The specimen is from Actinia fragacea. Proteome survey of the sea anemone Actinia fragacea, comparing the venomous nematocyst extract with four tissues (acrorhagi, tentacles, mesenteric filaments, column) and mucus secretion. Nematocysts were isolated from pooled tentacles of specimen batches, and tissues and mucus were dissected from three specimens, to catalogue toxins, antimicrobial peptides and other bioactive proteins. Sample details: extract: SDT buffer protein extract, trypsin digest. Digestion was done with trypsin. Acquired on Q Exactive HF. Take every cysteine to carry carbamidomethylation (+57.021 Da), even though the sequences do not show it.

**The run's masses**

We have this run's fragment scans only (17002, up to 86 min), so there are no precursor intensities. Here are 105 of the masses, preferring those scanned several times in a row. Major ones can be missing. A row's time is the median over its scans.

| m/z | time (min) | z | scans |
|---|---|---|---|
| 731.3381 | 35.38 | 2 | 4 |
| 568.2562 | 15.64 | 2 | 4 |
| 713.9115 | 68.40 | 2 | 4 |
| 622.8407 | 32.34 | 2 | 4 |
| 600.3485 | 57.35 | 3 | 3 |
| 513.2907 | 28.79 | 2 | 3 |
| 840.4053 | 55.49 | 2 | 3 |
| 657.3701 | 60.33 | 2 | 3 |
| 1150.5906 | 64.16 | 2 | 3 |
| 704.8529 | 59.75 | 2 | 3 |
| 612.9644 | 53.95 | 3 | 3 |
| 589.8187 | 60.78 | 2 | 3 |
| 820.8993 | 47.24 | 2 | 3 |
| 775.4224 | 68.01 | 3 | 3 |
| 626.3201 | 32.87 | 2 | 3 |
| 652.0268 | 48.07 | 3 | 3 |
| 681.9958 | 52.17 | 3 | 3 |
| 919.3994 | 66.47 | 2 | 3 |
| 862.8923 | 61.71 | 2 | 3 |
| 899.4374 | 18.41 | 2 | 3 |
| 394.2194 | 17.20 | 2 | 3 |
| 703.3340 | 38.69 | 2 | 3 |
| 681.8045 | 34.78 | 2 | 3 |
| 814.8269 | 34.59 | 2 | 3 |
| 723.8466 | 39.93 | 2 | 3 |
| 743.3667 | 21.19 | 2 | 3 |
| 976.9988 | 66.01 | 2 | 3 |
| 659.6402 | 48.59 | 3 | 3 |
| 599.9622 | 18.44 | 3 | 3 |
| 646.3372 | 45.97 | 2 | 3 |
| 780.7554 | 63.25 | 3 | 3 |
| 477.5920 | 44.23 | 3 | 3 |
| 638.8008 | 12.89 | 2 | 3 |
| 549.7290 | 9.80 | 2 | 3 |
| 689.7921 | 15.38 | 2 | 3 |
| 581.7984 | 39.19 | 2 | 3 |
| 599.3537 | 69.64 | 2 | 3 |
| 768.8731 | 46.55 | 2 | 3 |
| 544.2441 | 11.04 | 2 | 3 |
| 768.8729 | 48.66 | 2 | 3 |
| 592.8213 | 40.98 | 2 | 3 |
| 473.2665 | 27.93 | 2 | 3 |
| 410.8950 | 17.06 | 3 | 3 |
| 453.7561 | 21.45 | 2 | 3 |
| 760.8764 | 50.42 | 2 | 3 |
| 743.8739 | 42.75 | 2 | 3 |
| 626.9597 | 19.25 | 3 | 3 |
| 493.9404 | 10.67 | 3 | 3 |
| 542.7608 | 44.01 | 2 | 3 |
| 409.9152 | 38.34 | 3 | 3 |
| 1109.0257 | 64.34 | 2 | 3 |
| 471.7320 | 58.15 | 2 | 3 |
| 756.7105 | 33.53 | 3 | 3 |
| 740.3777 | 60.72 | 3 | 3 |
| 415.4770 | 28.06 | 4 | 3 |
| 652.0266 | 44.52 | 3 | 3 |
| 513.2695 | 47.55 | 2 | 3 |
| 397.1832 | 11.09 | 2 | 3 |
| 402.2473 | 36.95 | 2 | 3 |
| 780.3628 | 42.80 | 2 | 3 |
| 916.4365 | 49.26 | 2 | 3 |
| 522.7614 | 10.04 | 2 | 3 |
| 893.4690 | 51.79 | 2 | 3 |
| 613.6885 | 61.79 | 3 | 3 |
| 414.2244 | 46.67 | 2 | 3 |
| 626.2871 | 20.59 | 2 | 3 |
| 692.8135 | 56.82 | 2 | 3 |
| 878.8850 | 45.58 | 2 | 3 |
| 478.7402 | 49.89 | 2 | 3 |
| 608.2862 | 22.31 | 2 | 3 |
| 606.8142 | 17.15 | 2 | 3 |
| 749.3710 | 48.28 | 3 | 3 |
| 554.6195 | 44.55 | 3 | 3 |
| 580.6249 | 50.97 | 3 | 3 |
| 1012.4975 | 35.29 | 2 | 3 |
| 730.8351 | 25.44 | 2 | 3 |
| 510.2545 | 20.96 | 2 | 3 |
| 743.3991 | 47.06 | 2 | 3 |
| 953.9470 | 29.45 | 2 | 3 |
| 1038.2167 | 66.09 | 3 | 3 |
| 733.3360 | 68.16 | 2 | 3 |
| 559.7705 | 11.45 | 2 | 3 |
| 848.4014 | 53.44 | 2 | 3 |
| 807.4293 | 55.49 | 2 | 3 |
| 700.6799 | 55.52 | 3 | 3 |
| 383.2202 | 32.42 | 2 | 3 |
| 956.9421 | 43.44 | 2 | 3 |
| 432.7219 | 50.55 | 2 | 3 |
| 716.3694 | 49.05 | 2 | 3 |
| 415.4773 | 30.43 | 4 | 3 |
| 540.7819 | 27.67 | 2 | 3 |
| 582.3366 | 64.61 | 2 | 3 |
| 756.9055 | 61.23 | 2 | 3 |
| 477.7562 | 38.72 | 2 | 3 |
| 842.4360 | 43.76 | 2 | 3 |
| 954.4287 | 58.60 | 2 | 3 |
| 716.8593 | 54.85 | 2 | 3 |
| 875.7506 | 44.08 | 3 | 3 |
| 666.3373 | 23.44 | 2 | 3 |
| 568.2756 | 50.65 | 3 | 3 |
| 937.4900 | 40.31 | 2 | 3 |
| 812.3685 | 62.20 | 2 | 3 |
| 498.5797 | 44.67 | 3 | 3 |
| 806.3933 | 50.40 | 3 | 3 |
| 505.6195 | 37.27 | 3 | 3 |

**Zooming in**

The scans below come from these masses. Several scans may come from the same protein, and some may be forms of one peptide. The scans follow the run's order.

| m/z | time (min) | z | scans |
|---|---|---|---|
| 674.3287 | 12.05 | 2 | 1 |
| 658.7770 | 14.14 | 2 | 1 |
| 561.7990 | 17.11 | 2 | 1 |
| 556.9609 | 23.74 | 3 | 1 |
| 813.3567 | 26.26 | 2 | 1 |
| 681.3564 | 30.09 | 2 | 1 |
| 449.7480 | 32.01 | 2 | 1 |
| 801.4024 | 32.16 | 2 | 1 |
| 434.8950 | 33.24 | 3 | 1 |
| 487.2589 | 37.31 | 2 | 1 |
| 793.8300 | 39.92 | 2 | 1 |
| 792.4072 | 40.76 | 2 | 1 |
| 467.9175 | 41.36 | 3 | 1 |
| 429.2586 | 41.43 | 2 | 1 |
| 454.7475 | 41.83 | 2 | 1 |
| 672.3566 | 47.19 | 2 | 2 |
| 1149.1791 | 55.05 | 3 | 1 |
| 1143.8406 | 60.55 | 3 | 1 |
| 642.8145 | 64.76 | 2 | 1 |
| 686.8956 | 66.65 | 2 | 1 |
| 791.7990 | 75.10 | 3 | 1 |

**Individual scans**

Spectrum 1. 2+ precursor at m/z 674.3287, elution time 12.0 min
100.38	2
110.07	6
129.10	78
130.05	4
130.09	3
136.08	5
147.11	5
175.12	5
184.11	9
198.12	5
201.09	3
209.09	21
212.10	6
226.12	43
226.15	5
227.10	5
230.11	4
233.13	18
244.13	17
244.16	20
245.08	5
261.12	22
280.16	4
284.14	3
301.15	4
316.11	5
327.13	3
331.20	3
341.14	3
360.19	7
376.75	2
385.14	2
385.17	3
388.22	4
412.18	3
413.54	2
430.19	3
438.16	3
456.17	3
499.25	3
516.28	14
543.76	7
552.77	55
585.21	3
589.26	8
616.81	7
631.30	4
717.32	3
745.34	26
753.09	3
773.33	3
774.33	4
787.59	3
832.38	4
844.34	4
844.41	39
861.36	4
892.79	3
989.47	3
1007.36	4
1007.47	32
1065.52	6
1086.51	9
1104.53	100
Top hit: DKPYVNDQGSPK
Conf.: very high
Close rivals: nothing close
Peak annotations:
100.38	2	unassigned
110.07	6	unassigned
129.10	78	y1-H2O
130.05	4	unassigned
130.09	3	y1-NH3
136.08	5	imm. Y
147.11	5	y1
175.12	5	unassigned
184.11	9	unassigned
198.12	5	unassigned
201.09	3	unassigned
209.09	21	unassigned
212.10	6	unassigned
226.12	43	b2-H2O
226.15	5	y2-H2O
227.10	5	b2-NH3
230.11	4	unassigned
233.13	18	internal-PY-CO
244.13	17	b2
244.16	20	y2
245.08	5	unassigned
261.12	22	internal-PY
280.16	4	unassigned
284.14	3	unassigned
301.15	4	unassigned
316.11	5	unassigned
327.13	3	unassigned
331.20	3	y3
341.14	3	unassigned
360.19	7	internal-PYV
376.75	2	unassigned
385.14	2	unassigned
385.17	3	unassigned
388.22	4	y4
412.18	3	unassigned
413.54	2	unassigned
430.19	3	unassigned
438.16	3	unassigned
456.17	3	unassigned
499.25	3	y5-NH3
516.28	14	y5
543.76	7	y10-H2O++
552.77	55	y10++
585.21	3	unassigned
589.26	8	internal-PYVND
616.81	7	y11++
631.30	4	y6
717.32	3	internal-PYVNDQ
745.34	26	y7
753.09	3	unassigned
773.33	3	unassigned
774.33	4	unassigned
787.59	3	unassigned
832.38	4	b7
844.34	4	unassigned
844.41	39	y8
861.36	4	unassigned
892.79	3	unassigned
989.47	3	y9-H2O
1007.36	4	unassigned
1007.47	32	y9
1065.52	6	unassigned
1086.51	9	y10-H2O
1104.53	100	y10

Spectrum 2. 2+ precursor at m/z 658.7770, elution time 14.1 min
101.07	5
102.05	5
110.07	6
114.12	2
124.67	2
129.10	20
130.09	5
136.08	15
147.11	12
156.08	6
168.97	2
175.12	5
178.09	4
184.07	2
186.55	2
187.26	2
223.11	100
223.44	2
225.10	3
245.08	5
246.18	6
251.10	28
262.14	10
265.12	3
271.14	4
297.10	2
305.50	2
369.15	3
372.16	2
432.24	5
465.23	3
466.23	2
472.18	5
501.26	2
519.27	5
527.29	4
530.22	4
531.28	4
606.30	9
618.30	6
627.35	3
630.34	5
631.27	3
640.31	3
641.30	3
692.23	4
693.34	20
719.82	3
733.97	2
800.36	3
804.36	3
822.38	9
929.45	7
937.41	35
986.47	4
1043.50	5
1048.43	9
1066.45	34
Top hit: SYEDESSSGEVK
Conf.: very high
Close rivals: nothing close
Peak annotations:
101.07	5	unassigned
102.05	5	imm. E
110.07	6	unassigned
114.12	2	unassigned
124.67	2	unassigned
129.10	20	y1-H2O
130.09	5	y1-NH3
136.08	15	imm. Y
147.11	12	y1
156.08	6	unassigned
168.97	2	unassigned
175.12	5	unassigned
178.09	4	unassigned
184.07	2	unassigned
186.55	2	unassigned
187.26	2	unassigned
223.11	100	a2
223.44	2	unassigned
225.10	3	unassigned
245.08	5	internal-ED
246.18	6	y2
251.10	28	b2
262.14	10	unassigned
265.12	3	unassigned
271.14	4	unassigned
297.10	2	unassigned
305.50	2	unassigned
369.15	3	unassigned
372.16	2	unassigned
432.24	5	y4
465.23	3	unassigned
466.23	2	unassigned
472.18	5	unassigned
501.26	2	y5-H2O
519.27	5	y5
527.29	4	unassigned
530.22	4	unassigned
531.28	4	unassigned
606.30	9	y6
618.30	6	unassigned
627.35	3	unassigned
630.34	5	unassigned
631.27	3	unassigned
640.31	3	unassigned
641.30	3	unassigned
692.23	4	unassigned
693.34	20	y7
719.82	3	unassigned
733.97	2	unassigned
800.36	3	unassigned
804.36	3	y8-H2O
822.38	9	y8
929.45	7	unassigned
937.41	35	y9
986.47	4	unassigned
1043.50	5	unassigned
1048.43	9	y10-H2O
1066.45	34	y10

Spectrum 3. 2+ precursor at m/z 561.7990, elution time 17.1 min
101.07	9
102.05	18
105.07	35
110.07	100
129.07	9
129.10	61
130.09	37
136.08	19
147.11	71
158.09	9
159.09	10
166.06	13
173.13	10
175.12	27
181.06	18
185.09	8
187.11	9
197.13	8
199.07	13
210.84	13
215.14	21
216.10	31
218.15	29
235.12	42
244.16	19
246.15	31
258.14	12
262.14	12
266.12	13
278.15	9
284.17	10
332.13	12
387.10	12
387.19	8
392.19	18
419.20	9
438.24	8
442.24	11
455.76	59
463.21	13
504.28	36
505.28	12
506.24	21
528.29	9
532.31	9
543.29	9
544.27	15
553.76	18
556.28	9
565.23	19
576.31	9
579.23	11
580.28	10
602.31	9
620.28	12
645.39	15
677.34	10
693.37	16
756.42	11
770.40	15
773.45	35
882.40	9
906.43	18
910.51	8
Top hit: DPHQLSNIAK
Conf.: very high
Close rivals: nothing close
Peak annotations:
101.07	9	imm. Q
102.05	18	unassigned
105.07	35	unassigned
110.07	100	imm. H
129.07	9	unassigned
129.10	61	y1-H2O
130.09	37	y1-NH3
136.08	19	unassigned
147.11	71	y1
158.09	9	unassigned
159.09	10	unassigned
166.06	13	unassigned
173.13	10	unassigned
175.12	27	unassigned
181.06	18	unassigned
185.09	8	a2
187.11	9	unassigned
197.13	8	unassigned
199.07	13	unassigned
210.84	13	unassigned
215.14	21	unassigned
216.10	31	unassigned
218.15	29	y2
235.12	42	unassigned
244.16	19	unassigned
246.15	31	unassigned
258.14	12	y5-NH3++
262.14	12	unassigned
266.12	13	unassigned
278.15	9	unassigned
284.17	10	unassigned
332.13	12	b3-H2O
387.10	12	unassigned
387.19	8	unassigned
392.19	18	unassigned
419.20	9	unassigned
438.24	8	unassigned
442.24	11	unassigned
455.76	59	y8++
463.21	13	unassigned
504.28	36	y9++
505.28	12	unassigned
506.24	21	unassigned
528.29	9	unassigned
532.31	9	y5
543.29	9	unassigned
544.27	15	unassigned
553.76	18	unassigned
556.28	9	unassigned
565.23	19	unassigned
576.31	9	unassigned
579.23	11	unassigned
580.28	10	unassigned
602.31	9	unassigned
620.28	12	unassigned
645.39	15	y6
677.34	10	internal-PHQLSN
693.37	16	unassigned
756.42	11	y7-NH3
770.40	15	unassigned
773.45	35	y7
882.40	9	unassigned
906.43	18	unassigned
910.51	8	y8

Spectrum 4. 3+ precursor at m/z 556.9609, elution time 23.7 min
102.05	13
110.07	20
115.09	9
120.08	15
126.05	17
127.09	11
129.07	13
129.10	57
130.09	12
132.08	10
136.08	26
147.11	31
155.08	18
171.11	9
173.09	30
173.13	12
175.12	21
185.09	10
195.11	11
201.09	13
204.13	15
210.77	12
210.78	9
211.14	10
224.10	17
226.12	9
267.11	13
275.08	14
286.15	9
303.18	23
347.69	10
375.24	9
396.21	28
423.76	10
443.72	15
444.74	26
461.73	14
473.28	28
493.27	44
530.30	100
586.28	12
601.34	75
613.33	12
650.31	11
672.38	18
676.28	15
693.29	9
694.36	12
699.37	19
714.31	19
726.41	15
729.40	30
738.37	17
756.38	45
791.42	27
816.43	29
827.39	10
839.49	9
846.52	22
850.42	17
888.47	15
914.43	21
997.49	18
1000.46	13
Top hit: KGP[Oxidation]TGEIGPSGAAGGIGAR
Conf.: moderate
Close rivals: nothing close
Peak annotations:
102.05	13	imm. E
110.07	20	unassigned
115.09	9	unassigned
120.08	15	unassigned
126.05	17	unassigned
127.09	11	unassigned
129.07	13	unassigned
129.10	57	unassigned
130.09	12	unassigned
132.08	10	unassigned
136.08	26	unassigned
147.11	31	unassigned
155.08	18	unassigned
171.11	9	unassigned
173.09	30	unassigned
173.13	12	unassigned
175.12	21	y1
185.09	10	unassigned
195.11	11	unassigned
201.09	13	unassigned
204.13	15	unassigned
210.77	12	unassigned
210.78	9	unassigned
211.14	10	unassigned
224.10	17	unassigned
226.12	9	unassigned
267.11	13	unassigned
275.08	14	unassigned
286.15	9	y3-NH3
303.18	23	y3
347.69	10	unassigned
375.24	9	unassigned
396.21	28	unassigned
423.76	10	unassigned
443.72	15	unassigned
444.74	26	unassigned
461.73	14	b10-H2O++
473.28	28	y5
493.27	44	unassigned
530.30	100	y6
586.28	12	b6
601.34	75	y7
613.33	12	unassigned
650.31	11	unassigned
672.38	18	y8
676.28	15	unassigned
693.29	9	unassigned
694.36	12	unassigned
699.37	19	b7
714.31	19	unassigned
726.41	15	unassigned
729.40	30	y9
738.37	17	b8-H2O
756.38	45	b8
791.42	27	unassigned
816.43	29	y10
827.39	10	unassigned
839.49	9	unassigned
846.52	22	unassigned
850.42	17	unassigned
888.47	15	unassigned
914.43	21	unassigned
997.49	18	b11
1000.46	13	unassigned

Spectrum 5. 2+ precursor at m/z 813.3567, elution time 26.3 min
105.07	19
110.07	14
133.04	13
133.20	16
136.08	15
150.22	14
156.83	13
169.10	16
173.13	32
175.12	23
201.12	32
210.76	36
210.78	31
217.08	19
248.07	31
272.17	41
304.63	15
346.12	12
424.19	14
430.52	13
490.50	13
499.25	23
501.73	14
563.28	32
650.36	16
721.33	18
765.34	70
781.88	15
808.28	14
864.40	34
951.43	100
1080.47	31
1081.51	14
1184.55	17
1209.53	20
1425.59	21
Top hit: SLTDEESVSDTESAR
Conf.: high
Close rivals: nothing close
Peak annotations:
105.07	19	unassigned
110.07	14	unassigned
133.04	13	unassigned
133.20	16	unassigned
136.08	15	unassigned
150.22	14	unassigned
156.83	13	unassigned
169.10	16	unassigned
173.13	32	a2
175.12	23	y1
201.12	32	b2
210.76	36	unassigned
210.78	31	unassigned
217.08	19	internal-TD
248.07	31	unassigned
272.17	41	unassigned
304.63	15	unassigned
346.12	12	unassigned
424.19	14	y8-NH3++
430.52	13	unassigned
490.50	13	unassigned
499.25	23	unassigned
501.73	14	unassigned
563.28	32	y5
650.36	16	unassigned
721.33	18	unassigned
765.34	70	y7
781.88	15	unassigned
808.28	14	unassigned
864.40	34	y8
951.43	100	y9
1080.47	31	y10
1081.51	14	unassigned
1184.55	17	unassigned
1209.53	20	y11
1425.59	21	y13

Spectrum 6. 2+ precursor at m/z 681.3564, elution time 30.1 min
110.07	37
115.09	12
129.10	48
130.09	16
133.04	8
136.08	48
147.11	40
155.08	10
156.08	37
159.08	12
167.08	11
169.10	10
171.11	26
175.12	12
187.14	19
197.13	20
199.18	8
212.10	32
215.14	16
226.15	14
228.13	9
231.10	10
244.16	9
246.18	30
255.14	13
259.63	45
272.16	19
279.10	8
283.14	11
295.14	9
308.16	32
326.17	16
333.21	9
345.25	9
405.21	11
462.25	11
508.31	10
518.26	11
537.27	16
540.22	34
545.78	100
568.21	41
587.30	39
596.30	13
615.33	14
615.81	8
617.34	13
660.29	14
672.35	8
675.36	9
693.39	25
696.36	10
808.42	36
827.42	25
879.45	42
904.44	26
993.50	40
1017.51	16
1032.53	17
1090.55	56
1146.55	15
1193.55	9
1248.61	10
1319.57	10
Top hit: LGTPNADGQYVVK
Conf.: very high
Close rivals: nothing close
Peak annotations:
110.07	37	unassigned
115.09	12	unassigned
129.10	48	y1-H2O
130.09	16	y1-NH3
133.04	8	unassigned
136.08	48	imm. Y
147.11	40	y1
155.08	10	unassigned
156.08	37	unassigned
159.08	12	internal-GT
167.08	11	unassigned
169.10	10	unassigned
171.11	26	b2
175.12	12	unassigned
187.14	19	unassigned
197.13	20	unassigned
199.18	8	unassigned
212.10	32	internal-PN
215.14	16	unassigned
226.15	14	unassigned
228.13	9	unassigned
231.10	10	unassigned
244.16	9	a3
246.18	30	y2
255.14	13	unassigned
259.63	45	unassigned
272.16	19	b3
279.10	8	unassigned
283.14	11	internal-PNA
295.14	9	unassigned
308.16	32	unassigned
326.17	16	unassigned
333.21	9	unassigned
345.25	9	y3
405.21	11	unassigned
462.25	11	unassigned
508.31	10	y4
518.26	11	unassigned
537.27	16	b6-NH3
540.22	34	unassigned
545.78	100	y10++
568.21	41	unassigned
587.30	39	y11-H2O++
596.30	13	y11++
615.33	14	unassigned
615.81	8	y12-H2O++
617.34	13	unassigned
660.29	14	unassigned
672.35	8	precursor-H2O++
675.36	9	unassigned
693.39	25	y6
696.36	10	unassigned
808.42	36	y7
827.42	25	unassigned
879.45	42	y8
904.44	26	unassigned
993.50	40	y9
1017.51	16	unassigned
1032.53	17	unassigned
1090.55	56	y10
1146.55	15	unassigned
1193.55	9	unassigned
1248.61	10	y12
1319.57	10	unassigned

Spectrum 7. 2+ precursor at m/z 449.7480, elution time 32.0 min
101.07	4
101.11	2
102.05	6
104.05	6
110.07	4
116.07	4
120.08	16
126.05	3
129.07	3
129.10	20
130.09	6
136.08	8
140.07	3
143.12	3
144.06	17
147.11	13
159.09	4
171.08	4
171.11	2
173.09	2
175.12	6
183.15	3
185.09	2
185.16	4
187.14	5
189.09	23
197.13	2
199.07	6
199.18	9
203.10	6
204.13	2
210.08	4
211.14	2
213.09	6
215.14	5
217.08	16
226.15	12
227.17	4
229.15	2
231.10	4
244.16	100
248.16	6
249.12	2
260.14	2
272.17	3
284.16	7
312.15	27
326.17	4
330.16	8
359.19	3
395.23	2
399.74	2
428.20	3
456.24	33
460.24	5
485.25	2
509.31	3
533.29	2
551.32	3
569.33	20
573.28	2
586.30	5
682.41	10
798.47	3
Top hit: DTIIPDPK
Conf.: very high
Close rivals: nothing close
Peak annotations:
101.07	4	unassigned
101.11	2	imm. K
102.05	6	unassigned
104.05	6	unassigned
110.07	4	unassigned
116.07	4	unassigned
120.08	16	unassigned
126.05	3	unassigned
129.07	3	unassigned
129.10	20	y1-H2O
130.09	6	y1-NH3
136.08	8	unassigned
140.07	3	unassigned
143.12	3	unassigned
144.06	17	unassigned
147.11	13	y1
159.09	4	unassigned
171.08	4	unassigned
171.11	2	unassigned
173.09	2	unassigned
175.12	6	unassigned
183.15	3	internal-IP-CO
185.09	2	internal-PD-CO
185.16	4	unassigned
187.14	5	internal-TI-CO
189.09	23	a2
197.13	2	internal-TI-H2O
199.07	6	b2-H2O
199.18	9	internal-II-CO
203.10	6	unassigned
204.13	2	unassigned
210.08	4	unassigned
211.14	2	internal-IP
213.09	6	internal-PD
215.14	5	internal-TI
217.08	16	b2
226.15	12	y2-H2O
227.17	4	internal-II
229.15	2	unassigned
231.10	4	unassigned
244.16	100	y2
248.16	6	unassigned
249.12	2	unassigned
260.14	2	unassigned
272.17	3	unassigned
284.16	7	unassigned
312.15	27	b3-H2O
326.17	4	internal-IPD
330.16	8	b3
359.19	3	y3
395.23	2	unassigned
399.74	2	unassigned
428.20	3	unassigned
456.24	33	y4
460.24	5	unassigned
485.25	2	unassigned
509.31	3	unassigned
533.29	2	unassigned
551.32	3	y5-H2O
569.33	20	y5
573.28	2	unassigned
586.30	5	unassigned
682.41	10	y6
798.47	3	unassigned

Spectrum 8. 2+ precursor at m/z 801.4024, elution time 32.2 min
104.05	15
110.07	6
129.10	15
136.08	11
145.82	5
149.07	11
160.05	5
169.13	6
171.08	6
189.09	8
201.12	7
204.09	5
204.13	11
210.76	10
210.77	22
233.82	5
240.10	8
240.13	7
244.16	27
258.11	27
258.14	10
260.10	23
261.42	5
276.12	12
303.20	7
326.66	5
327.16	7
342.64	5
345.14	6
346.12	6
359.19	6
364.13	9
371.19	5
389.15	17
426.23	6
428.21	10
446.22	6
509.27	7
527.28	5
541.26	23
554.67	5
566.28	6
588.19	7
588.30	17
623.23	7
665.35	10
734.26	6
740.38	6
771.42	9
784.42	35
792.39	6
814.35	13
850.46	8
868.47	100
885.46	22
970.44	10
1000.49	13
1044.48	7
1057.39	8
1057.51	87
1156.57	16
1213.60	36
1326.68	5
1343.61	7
Top hit: TSSLGVGDTPVTQDPK
Conf.: very high
Close rivals: nothing close
Peak annotations:
104.05	15	unassigned
110.07	6	unassigned
129.10	15	y1-H2O
136.08	11	unassigned
145.82	5	unassigned
149.07	11	unassigned
160.05	5	unassigned
169.13	6	unassigned
171.08	6	b2-H2O
189.09	8	b2
201.12	7	internal-SL
204.09	5	unassigned
204.13	11	unassigned
210.76	10	unassigned
210.77	22	unassigned
233.82	5	unassigned
240.10	8	unassigned
240.13	7	internal-SLG-H2O
244.16	27	y2
258.11	27	b3-H2O
258.14	10	internal-SLG
260.10	23	unassigned
261.42	5	unassigned
276.12	12	b3
303.20	7	unassigned
326.66	5	unassigned
327.16	7	unassigned
342.64	5	unassigned
345.14	6	internal-TQD
346.12	6	unassigned
359.19	6	y3
364.13	9	unassigned
371.19	5	b4-H2O
389.15	17	unassigned
426.23	6	internal-PVTQ
428.21	10	b5-H2O
446.22	6	b5
509.27	7	unassigned
527.28	5	b6-H2O
541.26	23	internal-PVTQD
554.67	5	unassigned
566.28	6	unassigned
588.19	7	unassigned
588.30	17	y5
623.23	7	unassigned
665.35	10	unassigned
734.26	6	unassigned
740.38	6	unassigned
771.42	9	unassigned
784.42	35	y7
792.39	6	precursor-H2O++
814.35	13	unassigned
850.46	8	unassigned
868.47	100	unassigned
885.46	22	y8
970.44	10	unassigned
1000.49	13	y9
1044.48	7	unassigned
1057.39	8	unassigned
1057.51	87	y10
1156.57	16	y11
1213.60	36	y12
1326.68	5	y13
1343.61	7	unassigned

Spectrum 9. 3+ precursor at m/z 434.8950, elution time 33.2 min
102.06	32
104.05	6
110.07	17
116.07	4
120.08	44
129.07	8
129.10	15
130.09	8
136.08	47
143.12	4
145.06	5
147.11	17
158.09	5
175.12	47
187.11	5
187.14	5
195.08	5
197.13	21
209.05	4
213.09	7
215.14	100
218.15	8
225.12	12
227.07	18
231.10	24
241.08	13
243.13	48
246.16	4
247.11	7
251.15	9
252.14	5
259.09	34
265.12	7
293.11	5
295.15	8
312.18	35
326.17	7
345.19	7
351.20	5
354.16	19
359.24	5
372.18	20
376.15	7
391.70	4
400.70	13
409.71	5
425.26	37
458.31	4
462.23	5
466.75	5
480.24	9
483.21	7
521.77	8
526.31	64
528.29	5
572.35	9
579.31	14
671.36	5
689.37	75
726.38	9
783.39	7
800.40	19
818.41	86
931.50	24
Top hit: IEEIEYTLHR
Conf.: very high
Close rivals: nothing close
Peak annotations:
102.06	32	imm. E
104.05	6	unassigned
110.07	17	imm. H
116.07	4	unassigned
120.08	44	unassigned
129.07	8	unassigned
129.10	15	unassigned
130.09	8	unassigned
136.08	47	imm. Y
143.12	4	unassigned
145.06	5	unassigned
147.11	17	unassigned
158.09	5	y1-NH3
175.12	47	y1
187.11	5	unassigned
187.14	5	unassigned
195.08	5	unassigned
197.13	21	unassigned
209.05	4	unassigned
213.09	7	unassigned
215.14	100	a2
218.15	8	unassigned
225.12	12	b2-H2O
227.07	18	unassigned
231.10	24	internal-EE-CO
241.08	13	internal-EE-H2O
243.13	48	b2
246.16	4	unassigned
247.11	7	internal-YT-H2O
251.15	9	internal-LH
252.14	5	unassigned
259.09	34	internal-EE
265.12	7	internal-YT
293.11	5	internal-EY
295.15	8	y2-NH3
312.18	35	y2
326.17	7	unassigned
345.19	7	y5++
351.20	5	unassigned
354.16	19	b3-H2O
359.24	5	unassigned
372.18	20	b3
376.15	7	unassigned
391.70	4	unassigned
400.70	13	y6-H2O++
409.71	5	y6++
425.26	37	y3
458.31	4	unassigned
462.23	5	unassigned
466.75	5	unassigned
480.24	9	unassigned
483.21	7	unassigned
521.77	8	y8-H2O++
526.31	64	y4
528.29	5	unassigned
572.35	9	unassigned
579.31	14	unassigned
671.36	5	y5-H2O
689.37	75	y5
726.38	9	unassigned
783.39	7	unassigned
800.40	19	y6-H2O
818.41	86	y6
931.50	24	y7

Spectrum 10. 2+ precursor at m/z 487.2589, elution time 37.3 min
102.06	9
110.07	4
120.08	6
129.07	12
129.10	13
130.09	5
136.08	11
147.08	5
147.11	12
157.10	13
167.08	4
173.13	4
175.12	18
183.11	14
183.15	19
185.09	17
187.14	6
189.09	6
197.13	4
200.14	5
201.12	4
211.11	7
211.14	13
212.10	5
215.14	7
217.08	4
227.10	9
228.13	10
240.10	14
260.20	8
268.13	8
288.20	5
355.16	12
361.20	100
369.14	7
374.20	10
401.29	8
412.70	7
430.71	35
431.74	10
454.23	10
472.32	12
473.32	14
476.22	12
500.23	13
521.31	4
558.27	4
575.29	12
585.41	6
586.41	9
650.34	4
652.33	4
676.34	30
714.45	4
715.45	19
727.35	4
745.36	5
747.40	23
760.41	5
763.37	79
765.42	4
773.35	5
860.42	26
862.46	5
Top hit: LPSTVDWR
Conf.: very high
Close rivals: nothing close
Peak annotations:
102.06	9	unassigned
110.07	4	unassigned
120.08	6	unassigned
129.07	12	unassigned
129.10	13	unassigned
130.09	5	unassigned
136.08	11	unassigned
147.08	5	unassigned
147.11	12	unassigned
157.10	13	internal-PS-CO
167.08	4	internal-PS-H2O
173.13	4	internal-TV-CO
175.12	18	y1
183.11	14	internal-TV-H2O
183.15	19	a2
185.09	17	internal-PS
187.14	6	unassigned
189.09	6	internal-ST
197.13	4	unassigned
200.14	5	unassigned
201.12	4	internal-TV
211.11	7	unassigned
211.14	13	b2
212.10	5	unassigned
215.14	7	unassigned
217.08	4	unassigned
227.10	9	unassigned
228.13	10	unassigned
240.10	14	unassigned
260.20	8	unassigned
268.13	8	unassigned
288.20	5	unassigned
355.16	12	unassigned
361.20	100	y2
369.14	7	unassigned
374.20	10	unassigned
401.29	8	unassigned
412.70	7	unassigned
430.71	35	y7++
431.74	10	unassigned
454.23	10	unassigned
472.32	12	unassigned
473.32	14	unassigned
476.22	12	y3
500.23	13	internal-PSTVD
521.31	4	unassigned
558.27	4	y4-NH3
575.29	12	y4
585.41	6	unassigned
586.41	9	unassigned
650.34	4	unassigned
652.33	4	unassigned
676.34	30	y5
714.45	4	unassigned
715.45	19	unassigned
727.35	4	unassigned
745.36	5	y6-H2O
747.40	23	unassigned
760.41	5	unassigned
763.37	79	y6
765.42	4	unassigned
773.35	5	unassigned
860.42	26	y7
862.46	5	unassigned

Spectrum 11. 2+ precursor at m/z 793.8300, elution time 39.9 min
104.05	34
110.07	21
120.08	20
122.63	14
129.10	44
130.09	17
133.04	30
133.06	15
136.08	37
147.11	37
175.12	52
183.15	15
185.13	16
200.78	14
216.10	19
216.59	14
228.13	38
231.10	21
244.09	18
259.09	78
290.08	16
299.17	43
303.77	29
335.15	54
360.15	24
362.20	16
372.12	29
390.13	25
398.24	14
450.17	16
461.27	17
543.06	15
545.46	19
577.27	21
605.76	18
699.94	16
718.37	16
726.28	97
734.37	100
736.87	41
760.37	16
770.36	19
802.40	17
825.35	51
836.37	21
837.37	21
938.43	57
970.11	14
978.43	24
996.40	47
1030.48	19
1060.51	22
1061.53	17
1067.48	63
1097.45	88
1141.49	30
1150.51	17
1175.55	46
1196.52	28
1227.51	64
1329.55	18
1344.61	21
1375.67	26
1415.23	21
Top hit: GSNTCELVFEDCR
Conf.: very high
Close rivals: nothing close
Peak annotations:
104.05	34	unassigned
110.07	21	unassigned
120.08	20	imm. F
122.63	14	unassigned
129.10	44	unassigned
130.09	17	unassigned
133.04	30	imm. C(cam)
133.06	15	unassigned
136.08	37	unassigned
147.11	37	unassigned
175.12	52	y1
183.15	15	unassigned
185.13	16	unassigned
200.78	14	unassigned
216.10	19	unassigned
216.59	14	unassigned
228.13	38	unassigned
231.10	21	unassigned
244.09	18	unassigned
259.09	78	unassigned
290.08	16	unassigned
299.17	43	unassigned
303.77	29	unassigned
335.15	54	y2
360.15	24	b4
362.20	16	unassigned
372.12	29	unassigned
390.13	25	unassigned
398.24	14	unassigned
450.17	16	y3
461.27	17	unassigned
543.06	15	unassigned
545.46	19	unassigned
577.27	21	unassigned
605.76	18	unassigned
699.94	16	unassigned
718.37	16	unassigned
726.28	97	y5
734.37	100	unassigned
736.87	41	unassigned
760.37	16	unassigned
770.36	19	unassigned
802.40	17	unassigned
825.35	51	y6
836.37	21	unassigned
837.37	21	unassigned
938.43	57	y7
970.11	14	unassigned
978.43	24	unassigned
996.40	47	unassigned
1030.48	19	unassigned
1060.51	22	unassigned
1061.53	17	unassigned
1067.48	63	y8
1097.45	88	unassigned
1141.49	30	unassigned
1150.51	17	unassigned
1175.55	46	unassigned
1196.52	28	unassigned
1227.51	64	y9
1329.55	18	unassigned
1344.61	21	unassigned
1375.67	26	unassigned
1415.23	21	unassigned
Further peaks fit a co-eluting peptide: INALDNEVQEVNTK, 2+, precursor 793.90. Ions: y1 147.11, b2 228.13, b3 299.17, y3 362.20, y4 461.27, y6 718.37, y10 1175.55

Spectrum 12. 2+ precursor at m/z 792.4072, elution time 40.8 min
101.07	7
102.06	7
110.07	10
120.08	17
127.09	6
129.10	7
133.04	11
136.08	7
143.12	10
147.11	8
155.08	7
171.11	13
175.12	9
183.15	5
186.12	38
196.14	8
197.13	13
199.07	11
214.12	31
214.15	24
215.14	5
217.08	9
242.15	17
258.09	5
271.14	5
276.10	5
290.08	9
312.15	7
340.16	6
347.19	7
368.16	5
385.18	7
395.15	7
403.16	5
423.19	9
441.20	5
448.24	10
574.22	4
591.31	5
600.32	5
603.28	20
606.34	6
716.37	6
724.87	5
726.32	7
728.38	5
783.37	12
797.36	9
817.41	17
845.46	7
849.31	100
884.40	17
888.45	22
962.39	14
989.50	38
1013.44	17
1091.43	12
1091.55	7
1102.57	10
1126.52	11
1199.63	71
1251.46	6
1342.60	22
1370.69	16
Top hit: no peptide assigned
Part of the spectrum fits: QISELESAYDTAEK, 2+, precursor 792.37. Ions: y1 147.11, b2 242.15, y3 347.19, y4 448.24, y7 797.36, y8 884.40, y9 1013.44, y12 1342.60

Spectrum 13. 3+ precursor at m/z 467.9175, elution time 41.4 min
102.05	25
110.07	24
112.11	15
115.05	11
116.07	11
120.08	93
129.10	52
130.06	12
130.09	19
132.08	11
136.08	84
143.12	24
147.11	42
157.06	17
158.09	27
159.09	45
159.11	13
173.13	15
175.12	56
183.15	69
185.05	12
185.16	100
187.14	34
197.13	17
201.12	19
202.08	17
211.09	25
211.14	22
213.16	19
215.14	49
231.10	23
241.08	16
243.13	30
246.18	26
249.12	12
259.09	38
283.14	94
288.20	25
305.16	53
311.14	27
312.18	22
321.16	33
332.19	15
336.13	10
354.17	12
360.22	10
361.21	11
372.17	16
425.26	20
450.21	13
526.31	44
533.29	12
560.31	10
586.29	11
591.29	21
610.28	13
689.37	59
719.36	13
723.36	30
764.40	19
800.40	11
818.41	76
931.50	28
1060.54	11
Relative to scan 9, the neutral mass is about 99.07 Da heavier. Recurring here: that scan's y1, y2, y3, y4, y5, y6 and y7.
Top hit: VIEEIEYTLHR
Conf.: very high
Close rivals: nothing close
Peak annotations:
102.05	25	imm. E
110.07	24	imm. H
112.11	15	unassigned
115.05	11	unassigned
116.07	11	unassigned
120.08	93	unassigned
129.10	52	unassigned
130.06	12	unassigned
130.09	19	unassigned
132.08	11	unassigned
136.08	84	imm. Y
143.12	24	unassigned
147.11	42	unassigned
157.06	17	unassigned
158.09	27	y1-NH3
159.09	45	unassigned
159.11	13	unassigned
173.13	15	unassigned
175.12	56	y1
183.15	69	unassigned
185.05	12	unassigned
185.16	100	a2
187.14	34	unassigned
197.13	17	unassigned
201.12	19	unassigned
202.08	17	unassigned
211.09	25	unassigned
211.14	22	unassigned
213.16	19	b2
215.14	49	unassigned
231.10	23	unassigned
241.08	16	unassigned
243.13	30	unassigned
246.18	26	unassigned
249.12	12	unassigned
259.09	38	unassigned
283.14	94	unassigned
288.20	25	unassigned
305.16	53	unassigned
311.14	27	unassigned
312.18	22	y2
321.16	33	unassigned
332.19	15	unassigned
336.13	10	unassigned
354.17	12	internal-IEE-H2O
360.22	10	unassigned
361.21	11	unassigned
372.17	16	internal-IEE
425.26	20	y3
450.21	13	unassigned
526.31	44	y4
533.29	12	unassigned
560.31	10	unassigned
586.29	11	y9-H2O++
591.29	21	unassigned
610.28	13	unassigned
689.37	59	y5
719.36	13	unassigned
723.36	30	unassigned
764.40	19	unassigned
800.40	11	y6-H2O
818.41	76	y6
931.50	28	y7
1060.54	11	y8

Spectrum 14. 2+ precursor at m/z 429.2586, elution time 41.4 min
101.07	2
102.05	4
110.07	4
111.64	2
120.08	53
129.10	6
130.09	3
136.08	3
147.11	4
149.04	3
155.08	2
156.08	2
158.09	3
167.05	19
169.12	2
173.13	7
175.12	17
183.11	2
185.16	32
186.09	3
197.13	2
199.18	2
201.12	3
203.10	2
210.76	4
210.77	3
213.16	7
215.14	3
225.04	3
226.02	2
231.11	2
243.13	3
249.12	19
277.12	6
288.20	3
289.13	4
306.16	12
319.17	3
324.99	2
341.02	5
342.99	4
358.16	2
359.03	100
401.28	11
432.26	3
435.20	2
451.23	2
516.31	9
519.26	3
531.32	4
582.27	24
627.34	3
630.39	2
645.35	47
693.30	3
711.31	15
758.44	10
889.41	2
Top hit: VIEDLIR
Conf.: very high
Close rivals: nothing close
Peak annotations:
101.07	2	unassigned
102.05	4	imm. E
110.07	4	unassigned
111.64	2	unassigned
120.08	53	unassigned
129.10	6	unassigned
130.09	3	unassigned
136.08	3	unassigned
147.11	4	unassigned
149.04	3	unassigned
155.08	2	unassigned
156.08	2	unassigned
158.09	3	y1-NH3
167.05	19	unassigned
169.12	2	unassigned
173.13	7	unassigned
175.12	17	y1
183.11	2	unassigned
185.16	32	a2
186.09	3	unassigned
197.13	2	unassigned
199.18	2	unassigned
201.12	3	unassigned
203.10	2	unassigned
210.76	4	unassigned
210.77	3	unassigned
213.16	7	b2
215.14	3	unassigned
225.04	3	unassigned
226.02	2	unassigned
231.11	2	unassigned
243.13	3	unassigned
249.12	19	unassigned
277.12	6	unassigned
288.20	3	y2
289.13	4	unassigned
306.16	12	unassigned
319.17	3	unassigned
324.99	2	unassigned
341.02	5	unassigned
342.99	4	unassigned
358.16	2	internal-IED
359.03	100	unassigned
401.28	11	y3
432.26	3	unassigned
435.20	2	unassigned
451.23	2	unassigned
516.31	9	y4
519.26	3	unassigned
531.32	4	unassigned
582.27	24	unassigned
627.34	3	unassigned
630.39	2	unassigned
645.35	47	y5
693.30	3	unassigned
711.31	15	unassigned
758.44	10	y6
889.41	2	unassigned

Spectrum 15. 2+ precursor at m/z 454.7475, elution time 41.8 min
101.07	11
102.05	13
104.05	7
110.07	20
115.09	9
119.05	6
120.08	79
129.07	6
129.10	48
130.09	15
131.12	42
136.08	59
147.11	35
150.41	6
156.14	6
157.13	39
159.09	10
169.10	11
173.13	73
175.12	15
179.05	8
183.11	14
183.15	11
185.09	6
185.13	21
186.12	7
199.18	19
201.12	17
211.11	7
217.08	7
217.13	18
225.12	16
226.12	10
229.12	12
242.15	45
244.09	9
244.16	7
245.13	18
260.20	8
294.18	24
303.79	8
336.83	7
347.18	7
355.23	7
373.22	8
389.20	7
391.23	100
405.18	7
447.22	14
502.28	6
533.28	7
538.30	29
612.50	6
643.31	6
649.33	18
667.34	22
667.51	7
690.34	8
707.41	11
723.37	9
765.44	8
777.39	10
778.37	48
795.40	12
Top hit: LQEFPFK
Conf.: very high
Close rivals: nothing close
Peak annotations:
101.07	11	imm. Q
102.05	13	imm. E
104.05	7	unassigned
110.07	20	unassigned
115.09	9	unassigned
119.05	6	unassigned
120.08	79	imm. F
129.07	6	unassigned
129.10	48	y1-H2O
130.09	15	y1-NH3
131.12	42	unassigned
136.08	59	unassigned
147.11	35	y1
150.41	6	unassigned
156.14	6	unassigned
157.13	39	unassigned
159.09	10	unassigned
169.10	11	unassigned
173.13	73	unassigned
175.12	15	unassigned
179.05	8	unassigned
183.11	14	unassigned
183.15	11	unassigned
185.09	6	unassigned
185.13	21	unassigned
186.12	7	unassigned
199.18	19	unassigned
201.12	17	unassigned
211.11	7	unassigned
217.08	7	unassigned
217.13	18	unassigned
225.12	16	b2-NH3
226.12	10	unassigned
229.12	12	unassigned
242.15	45	b2
244.09	9	unassigned
244.16	7	unassigned
245.13	18	unassigned
260.20	8	unassigned
294.18	24	y2
303.79	8	unassigned
336.83	7	unassigned
347.18	7	unassigned
355.23	7	unassigned
373.22	8	y3-H2O
389.20	7	y6-H2O++
391.23	100	y3
405.18	7	internal-QEF
447.22	14	unassigned
502.28	6	unassigned
533.28	7	unassigned
538.30	29	y4
612.50	6	unassigned
643.31	6	unassigned
649.33	18	y5-H2O
667.34	22	y5
667.51	7	unassigned
690.34	8	unassigned
707.41	11	unassigned
723.37	9	unassigned
765.44	8	unassigned
777.39	10	y6-H2O
778.37	48	y6-NH3
795.40	12	y6

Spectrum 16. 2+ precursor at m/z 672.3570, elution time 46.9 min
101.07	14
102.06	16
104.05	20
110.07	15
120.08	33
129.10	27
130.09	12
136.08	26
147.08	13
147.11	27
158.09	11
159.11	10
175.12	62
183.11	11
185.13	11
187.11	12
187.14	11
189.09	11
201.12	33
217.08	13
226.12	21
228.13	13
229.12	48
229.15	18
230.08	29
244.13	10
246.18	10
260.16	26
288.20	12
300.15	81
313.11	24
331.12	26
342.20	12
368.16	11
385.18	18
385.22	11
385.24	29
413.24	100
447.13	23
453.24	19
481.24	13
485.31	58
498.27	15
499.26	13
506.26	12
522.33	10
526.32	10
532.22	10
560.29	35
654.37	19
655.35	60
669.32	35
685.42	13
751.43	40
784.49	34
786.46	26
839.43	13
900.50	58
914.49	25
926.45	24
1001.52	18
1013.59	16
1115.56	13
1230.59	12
Top hit: DNTINLIHTFR
Conf.: very high
Close rivals: nothing close
Peak annotations:
101.07	14	unassigned
102.06	16	unassigned
104.05	20	unassigned
110.07	15	imm. H
120.08	33	imm. F
129.10	27	unassigned
130.09	12	unassigned
136.08	26	unassigned
147.08	13	unassigned
147.11	27	unassigned
158.09	11	y1-NH3
159.11	10	unassigned
175.12	62	y1
183.11	11	unassigned
185.13	11	unassigned
187.11	12	unassigned
187.14	11	unassigned
189.09	11	unassigned
201.12	33	unassigned
217.08	13	unassigned
226.12	21	unassigned
228.13	13	unassigned
229.12	48	unassigned
229.15	18	unassigned
230.08	29	b2
244.13	10	unassigned
246.18	10	unassigned
260.16	26	unassigned
288.20	12	unassigned
300.15	81	unassigned
313.11	24	b3-H2O
331.12	26	b3
342.20	12	unassigned
368.16	11	unassigned
385.18	18	unassigned
385.22	11	y6-NH3++
385.24	29	unassigned
413.24	100	unassigned
447.13	23	unassigned
453.24	19	unassigned
481.24	13	unassigned
485.31	58	unassigned
498.27	15	unassigned
499.26	13	internal-IHTF
506.26	12	unassigned
522.33	10	unassigned
526.32	10	unassigned
532.22	10	unassigned
560.29	35	y4
654.37	19	unassigned
655.35	60	unassigned
669.32	35	unassigned
685.42	13	unassigned
751.43	40	unassigned
784.49	34	unassigned
786.46	26	y6
839.43	13	unassigned
900.50	58	y7
914.49	25	unassigned
926.45	24	unassigned
1001.52	18	unassigned
1013.59	16	y8
1115.56	13	unassigned
1230.59	12	unassigned
Further peaks fit a co-eluting peptide: TDDDIVTVPQIK, 2+, precursor 672.36. Ions: y1 147.11, b2 217.08, b4 447.13, y4 485.31, y6 685.42, y7 784.49

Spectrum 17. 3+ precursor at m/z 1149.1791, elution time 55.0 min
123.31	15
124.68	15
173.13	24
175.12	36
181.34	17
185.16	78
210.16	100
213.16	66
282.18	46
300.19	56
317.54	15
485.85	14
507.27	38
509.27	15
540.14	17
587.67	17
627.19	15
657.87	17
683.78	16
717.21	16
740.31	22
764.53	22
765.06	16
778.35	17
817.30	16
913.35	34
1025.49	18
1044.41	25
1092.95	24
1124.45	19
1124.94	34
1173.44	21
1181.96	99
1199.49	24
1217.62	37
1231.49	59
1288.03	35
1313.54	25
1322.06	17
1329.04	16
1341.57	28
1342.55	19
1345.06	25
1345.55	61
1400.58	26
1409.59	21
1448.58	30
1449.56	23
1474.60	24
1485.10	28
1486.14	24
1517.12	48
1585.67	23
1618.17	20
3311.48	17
Top hit: LVSLSEQNLVDCSTSYGNHGCQGGLM[Oxidation]DNAFR
Conf.: high
Close rivals: nothing close
Peak annotations:
123.31	15	unassigned
124.68	15	unassigned
173.13	24	unassigned
175.12	36	y1
181.34	17	unassigned
185.16	78	a2
210.16	100	unassigned
213.16	66	b2
282.18	46	b3-H2O
300.19	56	b3
317.54	15	unassigned
485.85	14	unassigned
507.27	38	y4
509.27	15	unassigned
540.14	17	unassigned
587.67	17	unassigned
627.19	15	unassigned
657.87	17	unassigned
683.78	16	unassigned
717.21	16	unassigned
740.31	22	unassigned
764.53	22	unassigned
765.06	16	unassigned
778.35	17	unassigned
817.30	16	unassigned
913.35	34	unassigned
1025.49	18	unassigned
1044.41	25	unassigned
1092.95	24	unassigned
1124.45	19	y20++
1124.94	34	y20++ M+1
1173.44	21	y21-NH3++
1181.96	99	y21++
1199.49	24	y22-CH4SO++
1217.62	37	unassigned
1231.49	59	y22++
1288.03	35	y23++
1313.54	25	unassigned
1322.06	17	unassigned
1329.04	16	unassigned
1341.57	28	y12
1342.55	19	unassigned
1345.06	25	y24++
1345.55	61	y24++ M+1
1400.58	26	y25-NH3++
1409.59	21	unassigned
1448.58	30	unassigned
1449.56	23	unassigned
1474.60	24	unassigned
1485.10	28	unassigned
1486.14	24	unassigned
1517.12	48	y27++
1585.67	23	unassigned
1618.17	20	unassigned
3311.48	17	unassigned

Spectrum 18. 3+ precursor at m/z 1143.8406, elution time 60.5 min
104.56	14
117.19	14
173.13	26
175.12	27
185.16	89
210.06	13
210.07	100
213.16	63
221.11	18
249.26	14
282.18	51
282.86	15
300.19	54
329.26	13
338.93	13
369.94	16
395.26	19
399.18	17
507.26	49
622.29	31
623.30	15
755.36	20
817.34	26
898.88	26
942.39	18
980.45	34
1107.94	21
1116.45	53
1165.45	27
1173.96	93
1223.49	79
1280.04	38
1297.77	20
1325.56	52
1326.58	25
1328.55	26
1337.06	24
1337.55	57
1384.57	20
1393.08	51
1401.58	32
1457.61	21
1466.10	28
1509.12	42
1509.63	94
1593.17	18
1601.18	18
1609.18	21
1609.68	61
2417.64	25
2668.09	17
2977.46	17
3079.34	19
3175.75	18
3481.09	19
Relative to scan 17, this peptide measures about 16.02 Da lighter. Recurring here: that scan's b2, b3, y1 and y4. Shifted by that mass, divided by the ion's charge: that scan's y12 to 1325.56, y20++ to 1116.45, y21++ to 1173.96, y22++ to 1223.49, y23++ to 1280.04.
Top hit: LVSLSEQNLVDCSTSYGNHGCQGGLMDNAFR
Conf.: high
Close rivals: nothing close
Peak annotations:
104.56	14	unassigned
117.19	14	unassigned
173.13	26	unassigned
175.12	27	y1
185.16	89	a2
210.06	13	unassigned
210.07	100	unassigned
213.16	63	b2
221.11	18	unassigned
249.26	14	unassigned
282.18	51	b3-H2O
282.86	15	unassigned
300.19	54	b3
329.26	13	unassigned
338.93	13	unassigned
369.94	16	unassigned
395.26	19	b4-H2O
399.18	17	unassigned
507.26	49	y4
622.29	31	y5
623.30	15	unassigned
755.36	20	unassigned
817.34	26	y15++
898.88	26	y16++
942.39	18	y17++
980.45	34	y9
1107.94	21	y20-NH3++
1116.45	53	y20++
1165.45	27	y21-NH3++
1173.96	93	y21++
1223.49	79	y22++
1280.04	38	y23++
1297.77	20	unassigned
1325.56	52	y12
1326.58	25	unassigned
1328.55	26	y24-NH3++
1337.06	24	y24++
1337.55	57	y24++ M+1
1384.57	20	unassigned
1393.08	51	unassigned
1401.58	32	unassigned
1457.61	21	unassigned
1466.10	28	unassigned
1509.12	42	y27++
1509.63	94	y27++ M+1
1593.17	18	unassigned
1601.18	18	unassigned
1609.18	21	y29++
1609.68	61	y29++ M+1
2417.64	25	unassigned
2668.09	17	unassigned
2977.46	17	unassigned
3079.34	19	unassigned
3175.75	18	unassigned
3481.09	19	unassigned

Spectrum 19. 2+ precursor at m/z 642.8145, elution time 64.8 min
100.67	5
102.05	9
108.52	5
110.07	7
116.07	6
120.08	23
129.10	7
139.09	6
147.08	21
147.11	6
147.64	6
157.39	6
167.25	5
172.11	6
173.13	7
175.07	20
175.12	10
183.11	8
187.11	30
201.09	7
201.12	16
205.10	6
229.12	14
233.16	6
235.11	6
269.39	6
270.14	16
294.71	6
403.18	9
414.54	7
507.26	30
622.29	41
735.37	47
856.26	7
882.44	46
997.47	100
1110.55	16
Top hit: SSIDFLDNAFR
Conf.: very high
Close rivals: nothing close
Peak annotations:
100.67	5	unassigned
102.05	9	unassigned
108.52	5	unassigned
110.07	7	unassigned
116.07	6	unassigned
120.08	23	imm. F
129.10	7	unassigned
139.09	6	unassigned
147.08	21	a2
147.11	6	unassigned
147.64	6	unassigned
157.39	6	unassigned
167.25	5	unassigned
172.11	6	unassigned
173.13	7	internal-SI-CO
175.07	20	b2
175.12	10	y1
183.11	8	internal-SI-H2O
187.11	30	unassigned
201.09	7	unassigned
201.12	16	internal-SI
205.10	6	unassigned
229.12	14	internal-ID
233.16	6	unassigned
235.11	6	unassigned
269.39	6	unassigned
270.14	16	b3-H2O
294.71	6	unassigned
403.18	9	b4
414.54	7	unassigned
507.26	30	y4
622.29	41	y5
735.37	47	y6
856.26	7	unassigned
882.44	46	y7
997.47	100	y8
1110.55	16	y9

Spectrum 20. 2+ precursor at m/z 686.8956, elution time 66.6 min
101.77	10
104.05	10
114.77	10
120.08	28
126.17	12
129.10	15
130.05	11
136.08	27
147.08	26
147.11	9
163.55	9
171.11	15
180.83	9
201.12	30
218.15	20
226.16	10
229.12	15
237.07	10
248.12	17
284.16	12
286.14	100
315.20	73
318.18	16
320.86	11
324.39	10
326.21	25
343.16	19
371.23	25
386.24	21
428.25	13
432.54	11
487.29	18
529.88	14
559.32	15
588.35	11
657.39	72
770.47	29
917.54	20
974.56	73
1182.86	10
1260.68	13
Top hit: LGDLGFLGITAPAK
Conf.: very high
Close rivals: nothing close
Peak annotations:
101.77	10	unassigned
104.05	10	unassigned
114.77	10	unassigned
120.08	28	imm. F
126.17	12	unassigned
129.10	15	y1-H2O
130.05	11	unassigned
136.08	27	unassigned
147.08	26	unassigned
147.11	9	y1
163.55	9	unassigned
171.11	15	b2
180.83	9	unassigned
201.12	30	y2-NH3
218.15	20	y2
226.16	10	unassigned
229.12	15	internal-DL
237.07	10	unassigned
248.12	17	unassigned
284.16	12	unassigned
286.14	100	b3
315.20	73	y3
318.18	16	internal-LGF
320.86	11	unassigned
324.39	10	unassigned
326.21	25	unassigned
343.16	19	internal-GDLG
371.23	25	unassigned
386.24	21	y4
428.25	13	unassigned
432.54	11	unassigned
487.29	18	y5
529.88	14	unassigned
559.32	15	unassigned
588.35	11	unassigned
657.39	72	y7
770.47	29	y8
917.54	20	y9
974.56	73	y10
1182.86	10	unassigned
1260.68	13	unassigned

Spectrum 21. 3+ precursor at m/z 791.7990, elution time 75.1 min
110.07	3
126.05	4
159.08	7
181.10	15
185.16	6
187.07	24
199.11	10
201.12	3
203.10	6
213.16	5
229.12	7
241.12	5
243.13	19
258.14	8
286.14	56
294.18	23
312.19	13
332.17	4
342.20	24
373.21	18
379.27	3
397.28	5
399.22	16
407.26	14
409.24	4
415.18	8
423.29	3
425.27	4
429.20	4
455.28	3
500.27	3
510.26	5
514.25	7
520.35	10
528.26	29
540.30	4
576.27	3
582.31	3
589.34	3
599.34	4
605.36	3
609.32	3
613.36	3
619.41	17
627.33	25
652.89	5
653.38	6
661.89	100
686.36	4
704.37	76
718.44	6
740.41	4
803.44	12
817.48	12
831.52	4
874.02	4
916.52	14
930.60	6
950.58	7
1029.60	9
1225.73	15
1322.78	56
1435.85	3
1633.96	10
Top hit: DAVIEVIPTLPPVILVPPHPEK
Conf.: very high
Close rivals: nothing close
Peak annotations:
110.07	3	imm. H
126.05	4	unassigned
159.08	7	a2
181.10	15	internal-PT-H2O
185.16	6	internal-VI-CO
187.07	24	b2
199.11	10	internal-PT
201.12	3	internal-EV-CO
203.10	6	unassigned
213.16	5	internal-VI
229.12	7	internal-EV
241.12	5	unassigned
243.13	19	internal-IE
258.14	8	a3
286.14	56	b3
294.18	23	internal-PPV
312.19	13	internal-IPT
332.17	4	internal-PPH
342.20	24	internal-VIE
373.21	18	y3
379.27	3	unassigned
397.28	5	unassigned
399.22	16	b4
407.26	14	internal-LPPV
409.24	4	internal-PTLP
415.18	8	unassigned
423.29	3	internal-PVIL
425.27	4	internal-IPTL
429.20	4	unassigned
455.28	3	internal-IEVI
500.27	3	a5
510.26	5	unassigned
514.25	7	unassigned
520.35	10	internal-PPVIL
528.26	29	b5
540.30	4	unassigned
576.27	3	unassigned
582.31	3	unassigned
589.34	3	unassigned
599.34	4	a6
605.36	3	internal-PTLPPV
609.32	3	b6-H2O
613.36	3	y11++
619.41	17	internal-PPVILV
627.33	25	b6
652.89	5	y12-H2O++
653.38	6	y12-NH3++
661.89	100	y12++
686.36	4	y6-H2O
704.37	76	y6
718.44	6	unassigned
740.41	4	b7
803.44	12	y7
817.48	12	y15++
831.52	4	unassigned
874.02	4	y16++
916.52	14	y8
930.60	6	unassigned
950.58	7	unassigned
1029.60	9	y9
1225.73	15	y11
1322.78	56	y12
1435.85	3	y13
1633.96	10	y15

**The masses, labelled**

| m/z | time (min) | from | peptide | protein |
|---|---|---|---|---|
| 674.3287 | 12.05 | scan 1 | DKPYVNDQGSPK | Hemicentin-1-like (A0A6P8IMS7) |
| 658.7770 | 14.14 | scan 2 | SYEDESSSGEVK | Hypoxanthine phosphoribosyltransferase (A0A6P8IJT1) |
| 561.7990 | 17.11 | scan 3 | DPHQLSNIAK | N-acetylglucosamine-6-sulfatase-like (A0A6P8H2R4) |
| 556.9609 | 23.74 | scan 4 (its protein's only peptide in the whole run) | KGP[Oxidation]TGEIGPSGAAGGIGAR (uncertain) | Collagen alpha-1(I) chain-like (A0A6P8J357), if the peptide is right (rests on one peptide) |
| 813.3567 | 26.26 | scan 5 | SLTDEESVSDTESAR | Protein scribble homolog (A0A6P8HJ82) |
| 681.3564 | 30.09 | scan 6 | LGTPNADGQYVVK | Costars family protein v1g158749-like (A0A6P8I5P4) |
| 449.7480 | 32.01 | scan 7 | DTIIPDPK | thioredoxin-dependent peroxiredoxin (A0A6P8IL11) |
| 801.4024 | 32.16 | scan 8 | TSSLGVGDTPVTQDPK | Neurofilament heavy polypeptide-like isoform X1 (A0A6P8IA45) |
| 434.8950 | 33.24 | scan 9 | IEEIEYTLHR | Protein scribble homolog (A0A6P8HJ82) |
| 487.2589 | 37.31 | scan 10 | LPSTVDWR | a variant or close relative of Cathepsin L1-like (A0A6P8I1L2) |
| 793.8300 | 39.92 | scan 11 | GSNTCELVFEDCR | Isovaleryl-CoA dehydrogenase, mitochondrial (A0A6P8HZ27) |
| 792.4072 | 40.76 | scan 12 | not assigned | - |
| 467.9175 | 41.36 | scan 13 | VIEEIEYTLHR | Protein scribble homolog (A0A6P8HJ82) |
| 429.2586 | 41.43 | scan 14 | VIEDLIR | Arp2/3 complex 34 kDa subunit (A0A6P8J5R1) |
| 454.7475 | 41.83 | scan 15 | LQEFPFK | Neurofilament heavy polypeptide-like isoform X1 (A0A6P8IA45) |
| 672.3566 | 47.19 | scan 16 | DNTINLIHTFR | Arp2/3 complex 34 kDa subunit (A0A6P8J5R1) |
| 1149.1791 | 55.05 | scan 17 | LVSLSEQNLVDCSTSYGNHGCQGGLM[Oxidation]DNAFR | Cathepsin L1-like (A0A6P8I1L2) |
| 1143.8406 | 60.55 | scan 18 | LVSLSEQNLVDCSTSYGNHGCQGGLMDNAFR | Cathepsin L1-like (A0A6P8I1L2) |
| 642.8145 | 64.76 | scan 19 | SSIDFLDNAFR | N-acetylglucosamine-6-sulfatase-like (A0A6P8H2R4) |
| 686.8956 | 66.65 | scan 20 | LGDLGFLGITAPAK | Isovaleryl-CoA dehydrogenase, mitochondrial (A0A6P8HZ27) |
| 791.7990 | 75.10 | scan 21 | DAVIEVIPTLPPVILVPPHPEK | Hemicentin-1-like (A0A6P8IMS7) |

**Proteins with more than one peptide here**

- Scans 1 and 21: 2 peptides of Hemicentin-1-like (LOC116303034, A0A6P8IMS7, Actinia tenebrosa). These scans cover residues 172-193 and 372-383 of its 682 residues.
- Scans 3 and 19: 2 peptides of N-acetylglucosamine-6-sulfatase-like (LOC116287356, A0A6P8H2R4, Actinia tenebrosa). These scans cover residues 261-271 and 478-487 of its 522 residues.
- Scans 5, 9 and 13: 3 peptides of Protein scribble homolog (LOC116293185, A0A6P8HJ82, Actinia tenebrosa). These scans cover residues 511-525 and 672-682 of its 1408 residues.
- Scans 8 and 15: 2 peptides of Neurofilament heavy polypeptide-like isoform X1 (LOC116300267, A0A6P8IA45, Actinia tenebrosa). These scans cover residues 281-296 and 636-642 of its 951 residues.
- Scans 10, 17 and 18: 2 peptides of Cathepsin L1-like (LOC116295158, A0A6P8I1L2, Actinia tenebrosa) or of its close relatives.
- Scans 11 and 20: 2 peptides of Isovaleryl-CoA dehydrogenase, mitochondrial (LOC116296749, A0A6P8HZ27, Actinia tenebrosa). These scans cover residues 83-96 and 246-258 of its 422 residues.
- Scans 14 and 16: 2 peptides of Arp2/3 complex 34 kDa subunit (LOC116308718, A0A6P8J5R1, Actinia tenebrosa). These scans cover residues 10-16 and 236-246 of its 297 residues.